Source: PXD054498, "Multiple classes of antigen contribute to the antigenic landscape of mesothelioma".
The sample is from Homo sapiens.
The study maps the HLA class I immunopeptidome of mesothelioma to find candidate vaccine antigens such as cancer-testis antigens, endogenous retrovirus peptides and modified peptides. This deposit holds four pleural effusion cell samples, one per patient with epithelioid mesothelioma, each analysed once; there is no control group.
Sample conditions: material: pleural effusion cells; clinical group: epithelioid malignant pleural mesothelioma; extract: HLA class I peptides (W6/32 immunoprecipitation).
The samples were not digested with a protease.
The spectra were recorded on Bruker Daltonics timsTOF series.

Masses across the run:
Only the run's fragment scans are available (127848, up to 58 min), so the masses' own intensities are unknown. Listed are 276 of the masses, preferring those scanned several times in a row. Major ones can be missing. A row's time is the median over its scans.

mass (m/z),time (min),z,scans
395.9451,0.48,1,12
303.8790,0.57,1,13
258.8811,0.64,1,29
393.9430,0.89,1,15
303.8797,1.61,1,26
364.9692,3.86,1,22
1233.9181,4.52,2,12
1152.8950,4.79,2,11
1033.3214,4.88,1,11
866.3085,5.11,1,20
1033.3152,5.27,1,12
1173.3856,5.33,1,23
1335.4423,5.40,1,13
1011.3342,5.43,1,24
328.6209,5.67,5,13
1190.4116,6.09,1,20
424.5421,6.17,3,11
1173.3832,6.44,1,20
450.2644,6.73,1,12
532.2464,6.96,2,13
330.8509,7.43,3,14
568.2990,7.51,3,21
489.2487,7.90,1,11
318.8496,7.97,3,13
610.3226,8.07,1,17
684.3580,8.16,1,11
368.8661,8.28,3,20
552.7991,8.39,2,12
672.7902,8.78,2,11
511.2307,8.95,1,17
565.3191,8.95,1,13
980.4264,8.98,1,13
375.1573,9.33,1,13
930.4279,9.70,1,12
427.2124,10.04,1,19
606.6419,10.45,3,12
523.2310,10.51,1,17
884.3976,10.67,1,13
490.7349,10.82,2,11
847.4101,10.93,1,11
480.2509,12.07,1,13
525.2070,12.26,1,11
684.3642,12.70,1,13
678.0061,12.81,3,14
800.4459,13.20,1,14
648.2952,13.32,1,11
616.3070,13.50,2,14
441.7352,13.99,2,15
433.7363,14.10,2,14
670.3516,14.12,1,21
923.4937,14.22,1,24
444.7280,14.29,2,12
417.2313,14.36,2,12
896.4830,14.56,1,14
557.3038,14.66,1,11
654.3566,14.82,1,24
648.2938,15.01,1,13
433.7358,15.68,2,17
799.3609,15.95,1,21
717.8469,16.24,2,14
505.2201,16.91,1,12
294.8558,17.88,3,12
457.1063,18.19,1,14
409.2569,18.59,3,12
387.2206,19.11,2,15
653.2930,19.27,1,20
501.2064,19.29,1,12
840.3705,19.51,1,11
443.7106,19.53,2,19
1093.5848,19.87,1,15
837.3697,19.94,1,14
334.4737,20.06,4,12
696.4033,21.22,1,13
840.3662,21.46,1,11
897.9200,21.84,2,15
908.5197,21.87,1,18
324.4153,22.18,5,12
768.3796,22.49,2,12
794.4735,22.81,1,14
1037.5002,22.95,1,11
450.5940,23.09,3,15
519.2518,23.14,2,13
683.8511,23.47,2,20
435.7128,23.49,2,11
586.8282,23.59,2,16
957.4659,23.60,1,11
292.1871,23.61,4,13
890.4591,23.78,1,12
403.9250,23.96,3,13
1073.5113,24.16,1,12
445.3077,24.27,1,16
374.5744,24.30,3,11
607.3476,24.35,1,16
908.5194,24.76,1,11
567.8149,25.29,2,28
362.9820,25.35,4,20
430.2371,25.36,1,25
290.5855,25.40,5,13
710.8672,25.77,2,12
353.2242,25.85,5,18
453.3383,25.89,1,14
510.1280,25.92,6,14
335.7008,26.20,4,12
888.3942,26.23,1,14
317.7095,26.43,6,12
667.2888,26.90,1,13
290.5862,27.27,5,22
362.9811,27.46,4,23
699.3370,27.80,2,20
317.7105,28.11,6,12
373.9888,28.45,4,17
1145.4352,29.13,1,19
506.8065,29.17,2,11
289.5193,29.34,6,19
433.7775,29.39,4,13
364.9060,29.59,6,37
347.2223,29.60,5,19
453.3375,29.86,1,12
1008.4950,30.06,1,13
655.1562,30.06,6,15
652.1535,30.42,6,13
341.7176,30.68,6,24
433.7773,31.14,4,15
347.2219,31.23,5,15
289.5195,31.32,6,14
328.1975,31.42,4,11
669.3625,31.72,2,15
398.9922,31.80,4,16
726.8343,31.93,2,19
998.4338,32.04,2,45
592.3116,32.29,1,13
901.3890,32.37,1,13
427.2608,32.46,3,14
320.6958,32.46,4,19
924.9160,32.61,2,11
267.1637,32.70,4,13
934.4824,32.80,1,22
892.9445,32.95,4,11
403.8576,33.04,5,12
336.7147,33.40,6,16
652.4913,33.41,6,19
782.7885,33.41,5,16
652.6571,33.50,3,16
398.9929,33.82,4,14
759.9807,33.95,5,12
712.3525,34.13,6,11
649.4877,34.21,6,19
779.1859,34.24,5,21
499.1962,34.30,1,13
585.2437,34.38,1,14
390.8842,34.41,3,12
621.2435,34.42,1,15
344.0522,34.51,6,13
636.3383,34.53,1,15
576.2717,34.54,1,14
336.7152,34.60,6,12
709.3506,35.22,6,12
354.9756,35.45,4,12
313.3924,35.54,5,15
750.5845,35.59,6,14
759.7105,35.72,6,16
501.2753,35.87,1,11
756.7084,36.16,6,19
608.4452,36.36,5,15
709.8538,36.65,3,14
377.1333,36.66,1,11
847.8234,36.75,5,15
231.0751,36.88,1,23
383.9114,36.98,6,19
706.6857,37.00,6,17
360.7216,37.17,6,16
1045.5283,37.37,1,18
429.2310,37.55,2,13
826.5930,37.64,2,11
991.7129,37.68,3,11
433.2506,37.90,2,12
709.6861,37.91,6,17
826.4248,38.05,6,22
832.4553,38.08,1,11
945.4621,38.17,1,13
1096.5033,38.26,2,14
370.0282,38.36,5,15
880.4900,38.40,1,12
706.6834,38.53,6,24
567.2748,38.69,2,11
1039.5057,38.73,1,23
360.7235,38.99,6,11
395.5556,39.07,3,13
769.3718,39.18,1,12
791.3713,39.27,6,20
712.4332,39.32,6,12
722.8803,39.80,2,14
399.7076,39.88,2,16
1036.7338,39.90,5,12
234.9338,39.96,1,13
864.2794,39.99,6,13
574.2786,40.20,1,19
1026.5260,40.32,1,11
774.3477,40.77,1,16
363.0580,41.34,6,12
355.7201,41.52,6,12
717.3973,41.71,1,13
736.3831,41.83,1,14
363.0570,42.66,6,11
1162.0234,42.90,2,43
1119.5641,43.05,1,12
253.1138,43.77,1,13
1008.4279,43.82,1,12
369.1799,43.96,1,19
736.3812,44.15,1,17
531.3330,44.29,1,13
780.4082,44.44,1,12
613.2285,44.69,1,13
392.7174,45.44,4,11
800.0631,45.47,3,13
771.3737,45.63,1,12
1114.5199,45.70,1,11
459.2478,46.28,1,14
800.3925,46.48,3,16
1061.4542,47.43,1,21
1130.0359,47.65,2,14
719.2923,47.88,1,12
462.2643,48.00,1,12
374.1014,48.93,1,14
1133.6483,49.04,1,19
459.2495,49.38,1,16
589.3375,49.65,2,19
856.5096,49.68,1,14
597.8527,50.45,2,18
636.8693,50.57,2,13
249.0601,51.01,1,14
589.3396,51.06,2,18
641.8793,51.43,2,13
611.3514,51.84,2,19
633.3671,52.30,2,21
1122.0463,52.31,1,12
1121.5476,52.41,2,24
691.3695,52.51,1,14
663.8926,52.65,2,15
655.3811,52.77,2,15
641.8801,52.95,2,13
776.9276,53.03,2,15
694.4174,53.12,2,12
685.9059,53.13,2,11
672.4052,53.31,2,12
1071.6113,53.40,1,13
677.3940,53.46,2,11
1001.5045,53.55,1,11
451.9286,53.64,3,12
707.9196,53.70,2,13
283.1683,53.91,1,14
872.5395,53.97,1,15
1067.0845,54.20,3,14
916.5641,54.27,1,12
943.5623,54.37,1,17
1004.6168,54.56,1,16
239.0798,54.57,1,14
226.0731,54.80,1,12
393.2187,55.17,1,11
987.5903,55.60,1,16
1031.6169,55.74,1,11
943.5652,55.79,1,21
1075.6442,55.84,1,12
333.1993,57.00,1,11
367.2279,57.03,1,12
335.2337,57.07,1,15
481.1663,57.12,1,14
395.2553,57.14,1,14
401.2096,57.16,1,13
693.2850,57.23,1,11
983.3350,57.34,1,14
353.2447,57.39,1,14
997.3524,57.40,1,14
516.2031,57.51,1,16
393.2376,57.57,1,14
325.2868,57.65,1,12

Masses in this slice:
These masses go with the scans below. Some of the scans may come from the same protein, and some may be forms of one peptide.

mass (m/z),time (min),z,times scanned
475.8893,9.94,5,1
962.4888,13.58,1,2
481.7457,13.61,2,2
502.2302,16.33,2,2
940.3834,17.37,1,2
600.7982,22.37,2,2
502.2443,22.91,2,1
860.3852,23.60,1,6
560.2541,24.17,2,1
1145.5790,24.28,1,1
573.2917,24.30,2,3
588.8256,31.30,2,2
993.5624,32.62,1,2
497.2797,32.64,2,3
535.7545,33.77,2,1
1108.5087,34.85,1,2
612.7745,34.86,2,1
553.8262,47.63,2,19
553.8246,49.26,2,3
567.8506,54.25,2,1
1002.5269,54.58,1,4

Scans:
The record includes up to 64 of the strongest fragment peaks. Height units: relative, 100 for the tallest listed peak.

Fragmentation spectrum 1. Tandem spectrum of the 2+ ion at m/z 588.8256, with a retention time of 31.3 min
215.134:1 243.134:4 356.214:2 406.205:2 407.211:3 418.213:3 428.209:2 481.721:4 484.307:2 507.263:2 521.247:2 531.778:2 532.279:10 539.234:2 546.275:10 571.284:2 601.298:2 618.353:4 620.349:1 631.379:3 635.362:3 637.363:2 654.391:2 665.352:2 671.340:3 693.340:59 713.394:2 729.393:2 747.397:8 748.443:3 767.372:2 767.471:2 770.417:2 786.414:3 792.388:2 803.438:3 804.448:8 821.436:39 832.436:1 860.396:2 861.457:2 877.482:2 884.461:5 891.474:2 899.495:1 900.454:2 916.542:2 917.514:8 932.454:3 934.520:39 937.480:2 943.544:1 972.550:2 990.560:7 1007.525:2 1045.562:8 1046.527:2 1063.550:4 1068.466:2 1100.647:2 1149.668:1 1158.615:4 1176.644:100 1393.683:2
Peak annotations: 215.134 a2+ | 243.134 b2+ | 356.214 b3+ | 418.213 y3+ | 484.307 b4+ | 532.279 y8++ | 546.275 y4+ | 631.379 b5+ | 693.340 y5+ | 821.436 y6+ | 917.514 y7-NH3+ | 934.520 y7+ | 972.550 b8+ | 1045.562 y8-H2O+ | 1046.527 y8-NH3+ | 1063.550 y8+ | 1176.644 precursor+
Call: IEIKFQGRW - 0.99

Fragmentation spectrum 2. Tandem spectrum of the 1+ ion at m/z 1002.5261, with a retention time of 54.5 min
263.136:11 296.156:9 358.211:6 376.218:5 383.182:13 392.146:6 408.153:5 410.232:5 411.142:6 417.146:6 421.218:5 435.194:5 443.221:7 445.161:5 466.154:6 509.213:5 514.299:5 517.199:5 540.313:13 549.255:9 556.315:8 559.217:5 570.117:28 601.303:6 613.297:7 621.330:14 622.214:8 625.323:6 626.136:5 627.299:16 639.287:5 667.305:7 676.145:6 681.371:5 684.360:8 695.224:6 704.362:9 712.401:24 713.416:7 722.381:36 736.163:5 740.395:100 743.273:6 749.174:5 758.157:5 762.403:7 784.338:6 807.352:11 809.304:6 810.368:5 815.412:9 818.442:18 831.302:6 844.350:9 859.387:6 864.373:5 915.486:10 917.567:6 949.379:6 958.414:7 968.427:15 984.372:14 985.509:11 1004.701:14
Peak annotations: 263.136 y2+ | 296.156 internal-PPT | 358.211 y3-H2O+ | 376.218 y3+ | 383.182 b4+ | 443.221 internal-PTPF | 627.299 b6+ | 712.401 a7+ | 713.416 a7+ iso1 | 722.381 b7-H2O+ | 740.395 b7+ | 818.442 y7+ | 915.486 y8+ | 985.509 precursor-NH3+
Call: SPPTPFLPF - 0.99

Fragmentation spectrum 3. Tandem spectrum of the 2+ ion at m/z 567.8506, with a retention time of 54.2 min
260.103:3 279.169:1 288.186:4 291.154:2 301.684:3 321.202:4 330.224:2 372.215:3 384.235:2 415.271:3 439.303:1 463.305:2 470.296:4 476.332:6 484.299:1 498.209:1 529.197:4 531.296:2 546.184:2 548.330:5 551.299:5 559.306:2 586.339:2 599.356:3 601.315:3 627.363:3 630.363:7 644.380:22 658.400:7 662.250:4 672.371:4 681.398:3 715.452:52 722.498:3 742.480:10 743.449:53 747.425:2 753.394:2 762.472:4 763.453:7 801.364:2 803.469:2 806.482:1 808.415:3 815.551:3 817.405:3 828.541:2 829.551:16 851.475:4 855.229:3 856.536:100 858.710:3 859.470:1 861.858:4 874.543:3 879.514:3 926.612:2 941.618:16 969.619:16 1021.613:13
Peak annotations: 279.169 y2+ | 384.235 internal-IRN | 531.296 internal-FIRN | 627.363 b5-NH3+ | 644.380 b5+ | 715.452 a6+ | 743.449 b6+ | 828.541 a7+ | 856.536 b7+ | 874.543 y7+ | 941.618 a8+ | 969.619 b8+ | 1021.613 y8+
Call: IFIRNVLLF - 0.90; else RIVFAGVILF - 0.05

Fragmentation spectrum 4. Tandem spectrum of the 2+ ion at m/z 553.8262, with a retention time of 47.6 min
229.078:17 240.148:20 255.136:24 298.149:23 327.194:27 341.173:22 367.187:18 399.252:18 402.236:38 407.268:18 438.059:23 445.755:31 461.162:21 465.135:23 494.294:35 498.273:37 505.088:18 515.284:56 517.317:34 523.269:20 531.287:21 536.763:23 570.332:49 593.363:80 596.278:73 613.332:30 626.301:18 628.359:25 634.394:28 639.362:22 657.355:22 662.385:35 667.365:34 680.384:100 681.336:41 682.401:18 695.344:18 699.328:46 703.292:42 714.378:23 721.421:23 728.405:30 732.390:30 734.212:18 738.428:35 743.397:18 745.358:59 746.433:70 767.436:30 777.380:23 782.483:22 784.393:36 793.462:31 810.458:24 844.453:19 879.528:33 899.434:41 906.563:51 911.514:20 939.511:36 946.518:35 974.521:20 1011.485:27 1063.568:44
Peak annotations: 402.236 internal-SVSK | 407.268 y3+ | 494.294 y4+ | 593.363 y5+ | 613.332 b6+ | 662.385 y6-H2O+ | 680.384 y6+ | 682.401 b7-H2O+ | 793.462 y7+ | 810.458 b8-H2O+ | 906.563 y8+
Call: AELISVSKFL - 0.99

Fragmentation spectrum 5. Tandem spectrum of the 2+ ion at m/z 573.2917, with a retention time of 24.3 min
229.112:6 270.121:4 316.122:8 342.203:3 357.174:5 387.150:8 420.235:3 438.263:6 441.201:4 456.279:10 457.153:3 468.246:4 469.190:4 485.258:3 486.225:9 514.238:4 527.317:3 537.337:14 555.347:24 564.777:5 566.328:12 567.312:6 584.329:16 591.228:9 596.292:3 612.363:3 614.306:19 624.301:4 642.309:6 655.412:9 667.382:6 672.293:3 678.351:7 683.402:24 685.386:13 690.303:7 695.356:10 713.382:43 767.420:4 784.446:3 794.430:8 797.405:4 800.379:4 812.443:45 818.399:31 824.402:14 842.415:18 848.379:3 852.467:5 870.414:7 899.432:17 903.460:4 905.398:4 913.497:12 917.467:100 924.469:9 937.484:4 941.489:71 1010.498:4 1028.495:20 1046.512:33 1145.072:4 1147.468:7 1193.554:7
Peak annotations: 229.112 b2+ | 316.122 y2-H2O+ | 342.203 b6++ | 357.174 internal-VQE | 387.150 internal-QEE | 438.263 b4-H2O+ | 456.279 b4+ | 537.337 b5-H2O+ | 555.347 b5+ | 564.777 precursor-NH3++ | 591.228 y4+ | 655.412 a6+ | 672.293 y5-H2O+ | 683.402 b6+ | 690.303 y5+ | 784.446 a7+ | 794.430 b7-H2O+ | 800.379 y6-H2O+ | 812.443 b7+ | 818.399 y6+ | 913.497 a8+ | 917.467 y7+ | 924.469 b8-NH3+ | 941.489 b8+ | 1028.495 y8-H2O+ | 1046.512 y8+
Call: VEVKVQEEW - 0.99

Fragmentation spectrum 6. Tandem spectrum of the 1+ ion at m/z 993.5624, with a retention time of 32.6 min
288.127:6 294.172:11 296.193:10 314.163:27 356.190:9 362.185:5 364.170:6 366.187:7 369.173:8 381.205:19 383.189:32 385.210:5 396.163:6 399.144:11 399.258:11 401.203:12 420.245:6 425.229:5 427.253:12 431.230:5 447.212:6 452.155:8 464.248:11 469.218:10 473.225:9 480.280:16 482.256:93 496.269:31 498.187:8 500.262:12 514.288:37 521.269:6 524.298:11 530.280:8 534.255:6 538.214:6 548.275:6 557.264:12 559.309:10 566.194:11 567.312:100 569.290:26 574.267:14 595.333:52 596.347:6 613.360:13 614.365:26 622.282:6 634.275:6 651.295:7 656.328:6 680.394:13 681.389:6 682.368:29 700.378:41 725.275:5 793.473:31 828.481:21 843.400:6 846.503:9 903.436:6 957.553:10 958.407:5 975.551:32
Compared with scan 4, this peptide measures about 113.08 Da lighter. Shifted by that mass: that scan's y4+ to 381.205 (y3+ here), y5+ to 480.280 (y4+ here), y6+ to 567.312 (y5+ here), y7+ to 680.394 (y6+ here), y8+ to 793.473 (y7+ here).
Peak annotations: 294.172 y2+ | 314.163 b3+ | 381.205 y3+ | 399.258 a4+ | 427.253 b4+ | 480.280 y4+ | 496.269 b5-H2O+ | 514.288 b5+ | 567.312 y5+ | 595.333 b6-H2O+ | 613.360 b6+ | 680.394 y6+ | 681.389 y6+ iso1 | 682.368 b7-H2O+ | 700.378 b7+ | 793.473 y7+ | 828.481 b8+ | 975.551 precursor-H2O+
Call: AELISVSKF - 0.99

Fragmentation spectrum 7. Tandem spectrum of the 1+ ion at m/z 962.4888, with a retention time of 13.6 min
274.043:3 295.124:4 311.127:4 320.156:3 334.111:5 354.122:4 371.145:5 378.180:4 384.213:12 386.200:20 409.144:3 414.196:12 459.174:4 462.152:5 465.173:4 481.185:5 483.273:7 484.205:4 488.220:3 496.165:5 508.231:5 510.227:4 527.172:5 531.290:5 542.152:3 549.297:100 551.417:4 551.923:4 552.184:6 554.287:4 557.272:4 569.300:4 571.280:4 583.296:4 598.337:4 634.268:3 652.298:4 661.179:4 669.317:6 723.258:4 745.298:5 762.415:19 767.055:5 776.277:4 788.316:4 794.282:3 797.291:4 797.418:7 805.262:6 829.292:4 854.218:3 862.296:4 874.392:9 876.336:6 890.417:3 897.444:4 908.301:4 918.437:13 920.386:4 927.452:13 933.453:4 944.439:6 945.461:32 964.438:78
Peak annotations: 386.200 a4+ | 414.196 b4+ | 531.290 y5-H2O+ | 549.297 y5+ | 652.298 b7-NH3+ | 669.317 b7+ | 762.415 y7+ | 797.418 b8+ | 945.461 precursor-NH3+
Call: AENVPASKF - 0.99

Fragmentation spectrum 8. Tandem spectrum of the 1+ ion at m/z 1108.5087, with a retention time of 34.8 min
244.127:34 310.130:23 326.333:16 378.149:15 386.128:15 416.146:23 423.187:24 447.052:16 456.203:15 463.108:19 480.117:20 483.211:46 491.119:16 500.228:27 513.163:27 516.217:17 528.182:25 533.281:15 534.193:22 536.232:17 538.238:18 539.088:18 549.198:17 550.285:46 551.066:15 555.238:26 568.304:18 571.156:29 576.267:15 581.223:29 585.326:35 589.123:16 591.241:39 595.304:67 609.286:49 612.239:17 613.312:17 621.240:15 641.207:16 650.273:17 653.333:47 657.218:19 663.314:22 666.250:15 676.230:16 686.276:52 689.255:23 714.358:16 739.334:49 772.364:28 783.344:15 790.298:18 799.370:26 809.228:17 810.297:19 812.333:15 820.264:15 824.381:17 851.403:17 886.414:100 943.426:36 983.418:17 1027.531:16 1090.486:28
Peak annotations: 310.130 y3+ | 500.228 b4+ | 595.304 b5-H2O+ | 609.286 y6+ | 613.312 b5+ | 799.370 b7+ | 851.403 y8+ | 886.414 b8+ | 943.426 b9+ | 1090.486 precursor-H2O+
Call: QEIEIGESGF - 0.99

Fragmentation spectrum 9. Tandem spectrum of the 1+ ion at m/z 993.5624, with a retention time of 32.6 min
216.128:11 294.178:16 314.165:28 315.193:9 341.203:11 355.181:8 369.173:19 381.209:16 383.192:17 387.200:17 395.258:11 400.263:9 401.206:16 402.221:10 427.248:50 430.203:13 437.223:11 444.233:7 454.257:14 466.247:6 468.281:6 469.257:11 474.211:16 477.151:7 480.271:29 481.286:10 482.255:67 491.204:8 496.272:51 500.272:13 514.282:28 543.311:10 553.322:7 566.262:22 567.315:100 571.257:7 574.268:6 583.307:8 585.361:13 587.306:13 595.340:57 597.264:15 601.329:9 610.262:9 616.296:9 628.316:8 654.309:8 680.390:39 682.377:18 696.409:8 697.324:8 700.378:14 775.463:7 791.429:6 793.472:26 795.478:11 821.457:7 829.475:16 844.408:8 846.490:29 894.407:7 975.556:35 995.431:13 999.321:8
The same precursor as scan 6 and at about the same time. The peaks in common include scan 6's b4+, b5+, b7+, y2+, y3+, y4+, y6+ and y7+.
Peak annotations: 216.128 internal-SK | 294.178 y2+ | 314.165 b3+ | 381.209 y3+ | 427.248 b4+ | 480.271 y4+ | 496.272 b5-H2O+ | 514.282 b5+ | 595.340 b6-H2O+ | 680.390 y6+ | 682.377 b7-H2O+ | 700.378 b7+ | 775.463 y7-H2O+ | 793.472 y7+
Call: AELISVSKF - 0.99

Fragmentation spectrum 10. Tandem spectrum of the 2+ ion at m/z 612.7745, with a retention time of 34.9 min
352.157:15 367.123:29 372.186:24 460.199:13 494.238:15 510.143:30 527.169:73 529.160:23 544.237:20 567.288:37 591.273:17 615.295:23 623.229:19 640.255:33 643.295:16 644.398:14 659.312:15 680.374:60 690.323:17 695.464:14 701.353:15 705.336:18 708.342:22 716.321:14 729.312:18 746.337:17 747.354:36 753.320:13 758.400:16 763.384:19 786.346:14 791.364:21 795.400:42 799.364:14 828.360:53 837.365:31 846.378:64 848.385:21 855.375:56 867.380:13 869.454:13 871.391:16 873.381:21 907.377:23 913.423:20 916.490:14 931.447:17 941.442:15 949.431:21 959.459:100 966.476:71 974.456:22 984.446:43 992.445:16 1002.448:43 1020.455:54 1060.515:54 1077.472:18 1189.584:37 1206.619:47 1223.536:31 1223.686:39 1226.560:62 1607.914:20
Peak annotations: 352.157 y2+ | 527.169 b5-H2O+ | 567.288 y4+ | 640.255 b6-H2O+ | 680.374 y5+ | 786.346 b7+ | 795.400 y6+ | 855.375 b8-H2O+ | 873.381 b8+ | 949.431 y8-NH3+ | 966.476 y8+ | 1002.448 b9-H2O+ | 1020.455 b9+ | 1077.472 y9-H2O+
Call: EEGNDLKSFW - 0.99

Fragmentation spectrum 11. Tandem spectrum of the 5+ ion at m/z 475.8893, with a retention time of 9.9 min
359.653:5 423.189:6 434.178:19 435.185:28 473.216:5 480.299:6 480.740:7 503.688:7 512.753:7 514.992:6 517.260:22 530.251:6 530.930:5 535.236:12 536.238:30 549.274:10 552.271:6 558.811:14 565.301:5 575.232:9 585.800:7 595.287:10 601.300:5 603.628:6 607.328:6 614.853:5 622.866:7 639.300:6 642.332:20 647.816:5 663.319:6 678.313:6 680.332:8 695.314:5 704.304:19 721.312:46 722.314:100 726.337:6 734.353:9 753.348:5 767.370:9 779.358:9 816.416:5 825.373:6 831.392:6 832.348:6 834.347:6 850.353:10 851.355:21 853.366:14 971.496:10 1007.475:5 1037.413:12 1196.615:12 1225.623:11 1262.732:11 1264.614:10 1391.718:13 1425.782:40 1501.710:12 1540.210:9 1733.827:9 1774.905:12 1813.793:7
Peak annotations: -
Call: unidentified

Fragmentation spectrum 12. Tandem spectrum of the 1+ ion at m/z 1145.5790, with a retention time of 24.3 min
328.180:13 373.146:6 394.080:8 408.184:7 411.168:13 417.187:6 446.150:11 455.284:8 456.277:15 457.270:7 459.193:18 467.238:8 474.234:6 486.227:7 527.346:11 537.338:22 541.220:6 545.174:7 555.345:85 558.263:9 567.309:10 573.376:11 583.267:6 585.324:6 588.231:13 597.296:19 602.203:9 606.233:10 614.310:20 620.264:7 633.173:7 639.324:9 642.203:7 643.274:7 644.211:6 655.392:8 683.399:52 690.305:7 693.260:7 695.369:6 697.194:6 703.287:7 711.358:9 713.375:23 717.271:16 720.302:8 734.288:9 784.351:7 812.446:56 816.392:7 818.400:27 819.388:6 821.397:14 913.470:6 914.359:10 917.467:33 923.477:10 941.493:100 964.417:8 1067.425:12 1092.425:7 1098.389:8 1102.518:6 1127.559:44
The same neutral mass as scan 5, at another charge and at about the same time. The peaks in common include that scan's b4+, b5+, b6+, b7+, b8+, y5+, y6+ and y7+.
Peak annotations: 328.180 b3+ | 456.277 b4+ | 527.346 a5+ | 537.338 b5-H2O+ | 555.345 b5+ | 683.399 b6+ | 690.305 y5+ | 812.446 b7+ | 818.400 y6+ | 917.467 y7+ | 923.477 b8-H2O+ | 941.493 b8+ | 1127.559 precursor-H2O+
Call: VEVKVQEEW - 0.99

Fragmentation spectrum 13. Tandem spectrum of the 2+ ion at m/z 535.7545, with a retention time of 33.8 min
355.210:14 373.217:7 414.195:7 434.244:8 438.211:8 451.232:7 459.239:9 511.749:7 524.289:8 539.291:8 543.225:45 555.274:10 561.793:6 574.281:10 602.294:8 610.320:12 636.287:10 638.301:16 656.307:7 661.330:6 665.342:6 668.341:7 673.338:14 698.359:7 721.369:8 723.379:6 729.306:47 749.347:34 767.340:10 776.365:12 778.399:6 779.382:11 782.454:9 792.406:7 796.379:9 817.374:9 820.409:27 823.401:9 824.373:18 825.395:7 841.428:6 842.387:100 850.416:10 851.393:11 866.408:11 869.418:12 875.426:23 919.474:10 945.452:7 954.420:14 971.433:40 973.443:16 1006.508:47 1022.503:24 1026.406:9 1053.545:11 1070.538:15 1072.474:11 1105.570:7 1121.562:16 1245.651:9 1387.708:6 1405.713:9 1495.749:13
Peak annotations: 543.225 y5+ | 665.342 b5+ | 729.306 y6+ | 779.382 b7+ | 824.373 y7-H2O+ | 842.387 y7+ | 866.408 b8+ | 971.433 y8+
Call: VEIWHGGSW - 0.99

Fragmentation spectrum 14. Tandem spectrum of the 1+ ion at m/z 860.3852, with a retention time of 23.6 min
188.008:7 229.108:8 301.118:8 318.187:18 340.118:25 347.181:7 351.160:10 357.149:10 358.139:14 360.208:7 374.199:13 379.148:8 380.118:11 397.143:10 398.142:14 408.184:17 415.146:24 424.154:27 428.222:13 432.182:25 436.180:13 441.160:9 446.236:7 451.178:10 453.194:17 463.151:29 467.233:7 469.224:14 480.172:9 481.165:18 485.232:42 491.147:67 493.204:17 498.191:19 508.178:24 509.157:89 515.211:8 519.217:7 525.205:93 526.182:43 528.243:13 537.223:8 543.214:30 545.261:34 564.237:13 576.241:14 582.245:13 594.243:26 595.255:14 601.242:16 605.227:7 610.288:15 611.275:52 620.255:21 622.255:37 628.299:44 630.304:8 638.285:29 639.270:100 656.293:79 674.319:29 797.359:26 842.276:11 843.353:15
Peak annotations: 318.187 y2+ | 340.118 b4-H2O+ | 357.149 internal-GNGQ | 358.139 b4+ | 397.143 b5-H2O+ | 415.146 b5+ | 428.222 y3-H2O+ | 446.236 y3+ | 515.211 a6+ | 525.205 b6-H2O+ | 526.182 b6-NH3+ | 543.214 b6+ | 628.299 a7+ | 638.285 b7-H2O+ | 639.270 b7-NH3+ | 656.293 b7+ | 674.319 y6+ | 843.353 precursor-NH3+
Call: GEGNGQIW - 0.99

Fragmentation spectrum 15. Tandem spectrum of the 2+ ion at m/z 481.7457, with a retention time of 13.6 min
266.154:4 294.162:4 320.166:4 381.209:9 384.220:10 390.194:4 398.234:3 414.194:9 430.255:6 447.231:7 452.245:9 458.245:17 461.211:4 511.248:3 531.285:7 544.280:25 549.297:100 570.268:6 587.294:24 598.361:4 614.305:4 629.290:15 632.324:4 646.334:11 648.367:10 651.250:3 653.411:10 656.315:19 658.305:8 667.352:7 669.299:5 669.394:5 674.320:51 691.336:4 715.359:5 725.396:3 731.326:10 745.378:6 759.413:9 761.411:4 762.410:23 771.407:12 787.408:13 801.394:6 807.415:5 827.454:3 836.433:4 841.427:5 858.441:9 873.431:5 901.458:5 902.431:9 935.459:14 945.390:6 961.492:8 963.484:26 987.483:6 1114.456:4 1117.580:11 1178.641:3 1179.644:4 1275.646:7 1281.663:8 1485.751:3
The same neutral mass as scan 7, at another charge and at about the same time. Recurring here: scan 7's b4+, y5+ and y7+.
Peak annotations: 381.209 y3+ | 384.220 internal-PASK | 414.194 b4+ | 452.245 y4+ | 511.248 b5+ | 531.285 y5-H2O+ | 549.297 y5+ | 648.367 y6+ | 745.378 y7-NH3+ | 762.410 y7+ | 873.431 y8-H2O+
Call: AENVPASKF - 0.99

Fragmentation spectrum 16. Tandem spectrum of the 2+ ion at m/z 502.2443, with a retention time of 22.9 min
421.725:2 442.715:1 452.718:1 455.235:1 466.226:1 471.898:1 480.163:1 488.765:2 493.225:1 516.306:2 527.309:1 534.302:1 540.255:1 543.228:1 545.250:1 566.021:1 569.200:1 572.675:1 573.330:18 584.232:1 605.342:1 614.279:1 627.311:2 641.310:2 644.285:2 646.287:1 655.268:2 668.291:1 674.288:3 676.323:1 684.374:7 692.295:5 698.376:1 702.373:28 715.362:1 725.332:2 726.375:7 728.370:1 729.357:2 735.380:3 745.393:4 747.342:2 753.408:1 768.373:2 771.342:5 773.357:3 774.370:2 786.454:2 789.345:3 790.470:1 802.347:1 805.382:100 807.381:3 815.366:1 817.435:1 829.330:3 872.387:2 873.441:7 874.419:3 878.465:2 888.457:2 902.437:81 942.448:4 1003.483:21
Peak annotations: 442.715 y8-H2O++ | 516.306 y4+ | 543.228 internal-PCEGR | 573.330 y5+ | 644.285 b6+ | 684.374 y6-H2O+ | 702.373 y6+ | 725.332 b7-H2O+ | 805.382 y7+ | 872.387 b8+ | 902.437 y8+ | 1003.483 precursor+
Call: TPCEGRVEL - 0.99

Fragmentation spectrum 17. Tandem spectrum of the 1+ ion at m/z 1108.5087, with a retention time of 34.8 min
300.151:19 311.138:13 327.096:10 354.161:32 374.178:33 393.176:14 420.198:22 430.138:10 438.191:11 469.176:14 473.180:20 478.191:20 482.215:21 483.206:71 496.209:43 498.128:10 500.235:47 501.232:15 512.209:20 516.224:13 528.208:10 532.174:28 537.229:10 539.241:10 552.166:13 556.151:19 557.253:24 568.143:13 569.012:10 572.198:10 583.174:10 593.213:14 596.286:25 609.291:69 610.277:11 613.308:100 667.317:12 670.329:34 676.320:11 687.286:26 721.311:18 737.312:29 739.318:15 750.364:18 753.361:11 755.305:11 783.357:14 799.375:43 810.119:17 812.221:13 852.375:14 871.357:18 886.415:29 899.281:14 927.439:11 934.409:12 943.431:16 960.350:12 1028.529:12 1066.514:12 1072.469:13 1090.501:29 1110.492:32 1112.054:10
The same precursor as scan 8 and at about the same time. Recurring here: that scan's b4+, b5+, b7+, b8+, b9+ and y6+.
Peak annotations: 300.151 internal-EIG | 478.191 y5-H2O+ | 496.209 y5+ | 500.235 b4+ | 501.232 b4+ iso1 | 596.286 b5-NH3+ | 609.291 y6+ | 613.308 b5+ | 670.329 b6+ | 799.375 b7+ | 886.415 b8+ | 943.431 b9+ | 1090.501 precursor-H2O+
Call: QEIEIGESGF - 0.99

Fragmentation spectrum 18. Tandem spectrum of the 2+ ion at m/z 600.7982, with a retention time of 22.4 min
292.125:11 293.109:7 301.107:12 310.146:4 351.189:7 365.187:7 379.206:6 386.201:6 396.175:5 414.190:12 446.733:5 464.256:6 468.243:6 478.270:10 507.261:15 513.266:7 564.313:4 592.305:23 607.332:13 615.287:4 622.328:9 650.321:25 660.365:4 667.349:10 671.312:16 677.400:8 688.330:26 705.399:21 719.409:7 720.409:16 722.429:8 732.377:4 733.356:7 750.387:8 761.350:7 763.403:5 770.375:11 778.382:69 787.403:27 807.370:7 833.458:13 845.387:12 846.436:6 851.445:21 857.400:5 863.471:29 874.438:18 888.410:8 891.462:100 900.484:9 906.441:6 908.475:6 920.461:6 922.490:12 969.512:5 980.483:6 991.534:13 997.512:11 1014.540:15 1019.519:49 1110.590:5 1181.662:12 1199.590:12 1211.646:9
Peak annotations: 292.125 y2-H2O+ | 293.109 y2-NH3+ | 301.107 b3+ | 310.146 y2+ | 365.187 internal-VHQ | 379.206 internal-HQI | 386.201 a4+ | 396.175 b4-H2O+ | 414.190 b4+ | 464.256 internal-NLVH | 478.270 internal-LVHQ | 507.261 internal-HQIQ | 513.266 b5+ | 592.305 precursor-NH3++ | 622.328 a6+ | 650.321 b6+ | 671.312 y5-NH3+ | 688.330 y5+ | 750.387 a7+ | 761.350 b7-NH3+ | 770.375 y6-NH3+ | 778.382 b7+ | 787.403 y6+ | 863.471 a8+ | 874.438 b8-NH3+ | 891.462 b8+ | 900.484 y7+ | 991.534 a9+ | 997.512 y8-NH3+ | 1014.540 y8+ | 1019.519 b9+
Call: GENLVHQIQY - 0.99

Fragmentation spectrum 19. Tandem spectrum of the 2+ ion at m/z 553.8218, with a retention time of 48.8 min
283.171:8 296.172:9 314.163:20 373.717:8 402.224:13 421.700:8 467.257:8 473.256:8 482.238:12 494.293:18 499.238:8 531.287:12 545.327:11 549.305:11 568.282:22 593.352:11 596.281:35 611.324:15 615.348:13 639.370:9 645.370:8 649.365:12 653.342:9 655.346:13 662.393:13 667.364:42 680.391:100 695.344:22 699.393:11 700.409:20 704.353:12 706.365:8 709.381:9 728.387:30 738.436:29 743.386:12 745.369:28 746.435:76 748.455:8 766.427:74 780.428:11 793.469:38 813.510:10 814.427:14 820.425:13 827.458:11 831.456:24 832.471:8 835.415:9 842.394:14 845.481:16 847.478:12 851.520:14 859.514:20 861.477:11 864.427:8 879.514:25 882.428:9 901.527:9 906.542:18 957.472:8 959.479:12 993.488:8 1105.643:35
The same precursor as scan 4. Recurring here: scan 4's y4+, y5+, y6+, y7+ and y8+.
Peak annotations: 314.163 b3+ | 402.224 internal-SVSK | 494.293 y4+ | 545.327 precursor-NH3++ | 593.352 y5+ | 662.393 y6-H2O+ | 680.391 y6+ | 700.409 b7+ | 793.469 y7+ | 906.542 y8+
Call: AELISVSKFL - 0.99

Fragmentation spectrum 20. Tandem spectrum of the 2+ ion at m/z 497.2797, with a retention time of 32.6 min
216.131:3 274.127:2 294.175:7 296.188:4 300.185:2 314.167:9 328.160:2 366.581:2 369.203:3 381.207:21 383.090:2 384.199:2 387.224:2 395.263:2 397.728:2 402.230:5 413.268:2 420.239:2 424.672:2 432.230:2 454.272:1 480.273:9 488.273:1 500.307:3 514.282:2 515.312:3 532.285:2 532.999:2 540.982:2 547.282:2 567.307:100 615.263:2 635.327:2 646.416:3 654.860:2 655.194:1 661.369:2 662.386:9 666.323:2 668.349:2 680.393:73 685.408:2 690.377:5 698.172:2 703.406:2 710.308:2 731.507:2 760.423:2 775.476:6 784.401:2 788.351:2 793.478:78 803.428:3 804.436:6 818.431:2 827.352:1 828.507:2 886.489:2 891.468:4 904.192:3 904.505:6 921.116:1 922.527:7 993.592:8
The same neutral mass as scan 6, at another charge and at about the same time. Recurring here: that scan's b3+, b5+, y2+, y3+, y4+, y5+, y6+ and y7+.
Peak annotations: 216.131 internal-SK | 294.175 y2+ | 300.185 internal-ISV | 314.167 b3+ | 381.207 y3+ | 387.224 internal-ISVS | 402.230 internal-SVSK | 413.268 internal-LISV | 480.273 y4+ | 488.273 precursor-H2O++ | 514.282 b5+ | 567.307 y5+ | 662.386 y6-H2O+ | 680.393 y6+ | 775.476 y7-H2O+ | 793.478 y7+ | 904.505 y8-H2O+ | 922.527 y8+
Call: AELISVSKF - 0.99

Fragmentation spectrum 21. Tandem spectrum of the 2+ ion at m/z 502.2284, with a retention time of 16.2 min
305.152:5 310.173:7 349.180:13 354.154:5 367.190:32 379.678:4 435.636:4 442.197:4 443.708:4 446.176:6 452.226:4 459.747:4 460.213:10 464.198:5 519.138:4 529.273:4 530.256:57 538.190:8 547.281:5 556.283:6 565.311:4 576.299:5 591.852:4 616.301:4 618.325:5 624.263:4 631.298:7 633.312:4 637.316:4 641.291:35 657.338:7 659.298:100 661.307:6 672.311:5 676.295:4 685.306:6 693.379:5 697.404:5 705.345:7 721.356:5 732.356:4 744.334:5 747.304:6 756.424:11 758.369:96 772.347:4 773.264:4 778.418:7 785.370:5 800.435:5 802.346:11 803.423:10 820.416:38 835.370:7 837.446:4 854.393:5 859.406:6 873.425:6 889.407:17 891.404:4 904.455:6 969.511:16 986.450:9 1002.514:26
Peak annotations: 310.173 y2+ | 349.180 y3-H2O+ | 367.190 y3+ | 379.678 y6++ | 530.256 y4+ | 641.291 y5-H2O+ | 659.298 y5+ | 758.369 y6+ | 889.407 y7+
Call: GGMVEYGKY - 0.99

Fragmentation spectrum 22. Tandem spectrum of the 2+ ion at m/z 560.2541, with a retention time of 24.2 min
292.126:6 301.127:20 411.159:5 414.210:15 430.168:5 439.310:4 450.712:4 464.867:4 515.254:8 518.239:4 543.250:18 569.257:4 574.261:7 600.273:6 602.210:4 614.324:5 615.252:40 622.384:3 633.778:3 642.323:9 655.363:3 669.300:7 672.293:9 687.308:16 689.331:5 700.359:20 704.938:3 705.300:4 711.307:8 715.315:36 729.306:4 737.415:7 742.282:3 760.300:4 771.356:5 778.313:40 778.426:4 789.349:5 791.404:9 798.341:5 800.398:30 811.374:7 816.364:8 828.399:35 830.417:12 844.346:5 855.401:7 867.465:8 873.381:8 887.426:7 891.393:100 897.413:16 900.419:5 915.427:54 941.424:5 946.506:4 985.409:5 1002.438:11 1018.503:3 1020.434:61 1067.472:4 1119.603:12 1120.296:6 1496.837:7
Peak annotations: 292.126 y2+ | 301.127 internal-YH | 411.159 internal-HEGS | 414.210 internal-IYH | 430.168 internal-YHE | 543.250 internal-EIYH | 614.324 a5+ | 615.252 y5+ | 642.323 b5+ | 760.300 y6-H2O+ | 771.356 b6+ | 778.313 y6+ | 800.398 a7+ | 828.399 b7+ | 873.381 y7-H2O+ | 887.426 a8+ | 891.393 y7+ | 897.413 b8-H2O+ | 915.427 b8+ | 1002.438 y8-H2O+ | 1020.434 y8+
Call: VEIYHEGSW - 0.99

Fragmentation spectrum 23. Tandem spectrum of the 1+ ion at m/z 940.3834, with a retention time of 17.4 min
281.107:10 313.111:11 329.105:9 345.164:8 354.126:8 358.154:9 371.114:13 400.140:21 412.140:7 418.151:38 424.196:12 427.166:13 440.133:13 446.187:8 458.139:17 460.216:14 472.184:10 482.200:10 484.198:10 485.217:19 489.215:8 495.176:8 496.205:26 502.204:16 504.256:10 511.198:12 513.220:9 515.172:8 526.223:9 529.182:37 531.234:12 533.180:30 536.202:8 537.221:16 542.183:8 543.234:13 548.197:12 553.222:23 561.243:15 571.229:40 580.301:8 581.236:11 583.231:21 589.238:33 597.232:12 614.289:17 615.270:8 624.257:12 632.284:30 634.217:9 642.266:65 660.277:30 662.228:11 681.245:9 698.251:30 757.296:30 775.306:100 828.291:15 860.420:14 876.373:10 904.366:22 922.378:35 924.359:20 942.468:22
Peak annotations: 281.107 y2+ | 358.154 b3+ | 427.166 b4-H2O+ | 484.198 b5-H2O+ | 496.205 y5+ | 502.204 b5+ | 561.243 a6+ | 571.229 b6-H2O+ | 583.231 y6+ | 589.238 b6+ | 632.284 a7+ | 642.266 b7-H2O+ | 660.277 b7+ | 698.251 y7+ | 757.296 b8-H2O+ | 775.306 b8+ | 922.378 precursor-H2O+
Call: LEDSGSADF - 0.99

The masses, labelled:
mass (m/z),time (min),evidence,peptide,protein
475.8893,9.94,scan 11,unassigned,-
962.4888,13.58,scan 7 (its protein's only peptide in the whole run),AENVPASKF,RIC1 (rests on one peptide)
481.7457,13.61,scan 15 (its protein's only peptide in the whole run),AENVPASKF,RIC1 (rests on one peptide)
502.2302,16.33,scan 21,GGMVEYGKY,HCFC1
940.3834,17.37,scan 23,LEDSGSADF,CD163
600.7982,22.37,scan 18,GENLVHQIQY,CD163
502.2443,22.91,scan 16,TPCEGRVEL,CD163
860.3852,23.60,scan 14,GEGNGQIW,CD163
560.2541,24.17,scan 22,VEIYHEGSW,CD163
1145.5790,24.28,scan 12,VEVKVQEEW,CD163
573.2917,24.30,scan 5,VEVKVQEEW,CD163
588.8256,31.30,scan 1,IEIKFQGRW,CD163
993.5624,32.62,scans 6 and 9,AELISVSKF,CD163
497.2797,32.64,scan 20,AELISVSKF,CD163
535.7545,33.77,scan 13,VEIWHGGSW,CD163
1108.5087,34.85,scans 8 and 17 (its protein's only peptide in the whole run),QEIEIGESGF,FBXO22 (rests on one peptide)
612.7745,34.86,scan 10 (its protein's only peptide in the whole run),EEGNDLKSFW,JRKL (rests on one peptide)
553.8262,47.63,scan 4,AELISVSKFL,CD163
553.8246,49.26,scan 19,AELISVSKFL,CD163
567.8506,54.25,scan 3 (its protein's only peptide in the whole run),IFIRNVLLF,RETREG3 (rests on one peptide)
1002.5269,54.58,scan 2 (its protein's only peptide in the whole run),SPPTPFLPF,DRAP1 (rests on one peptide)

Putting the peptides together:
- Scans 1, 4, 5, 6, 9, 12, 13, 14, 16, 18, 19, 20, 22 and 23: 10 peptides of Scavenger receptor cysteine-rich type 1 protein M130 (CD163, Q86VB7). These scans cover residues 9-17, 64-72, 172-180, 534-541, 590-598, 732-740, 942-950, 1087-1096 and 1126-1135 of its 1156 residues.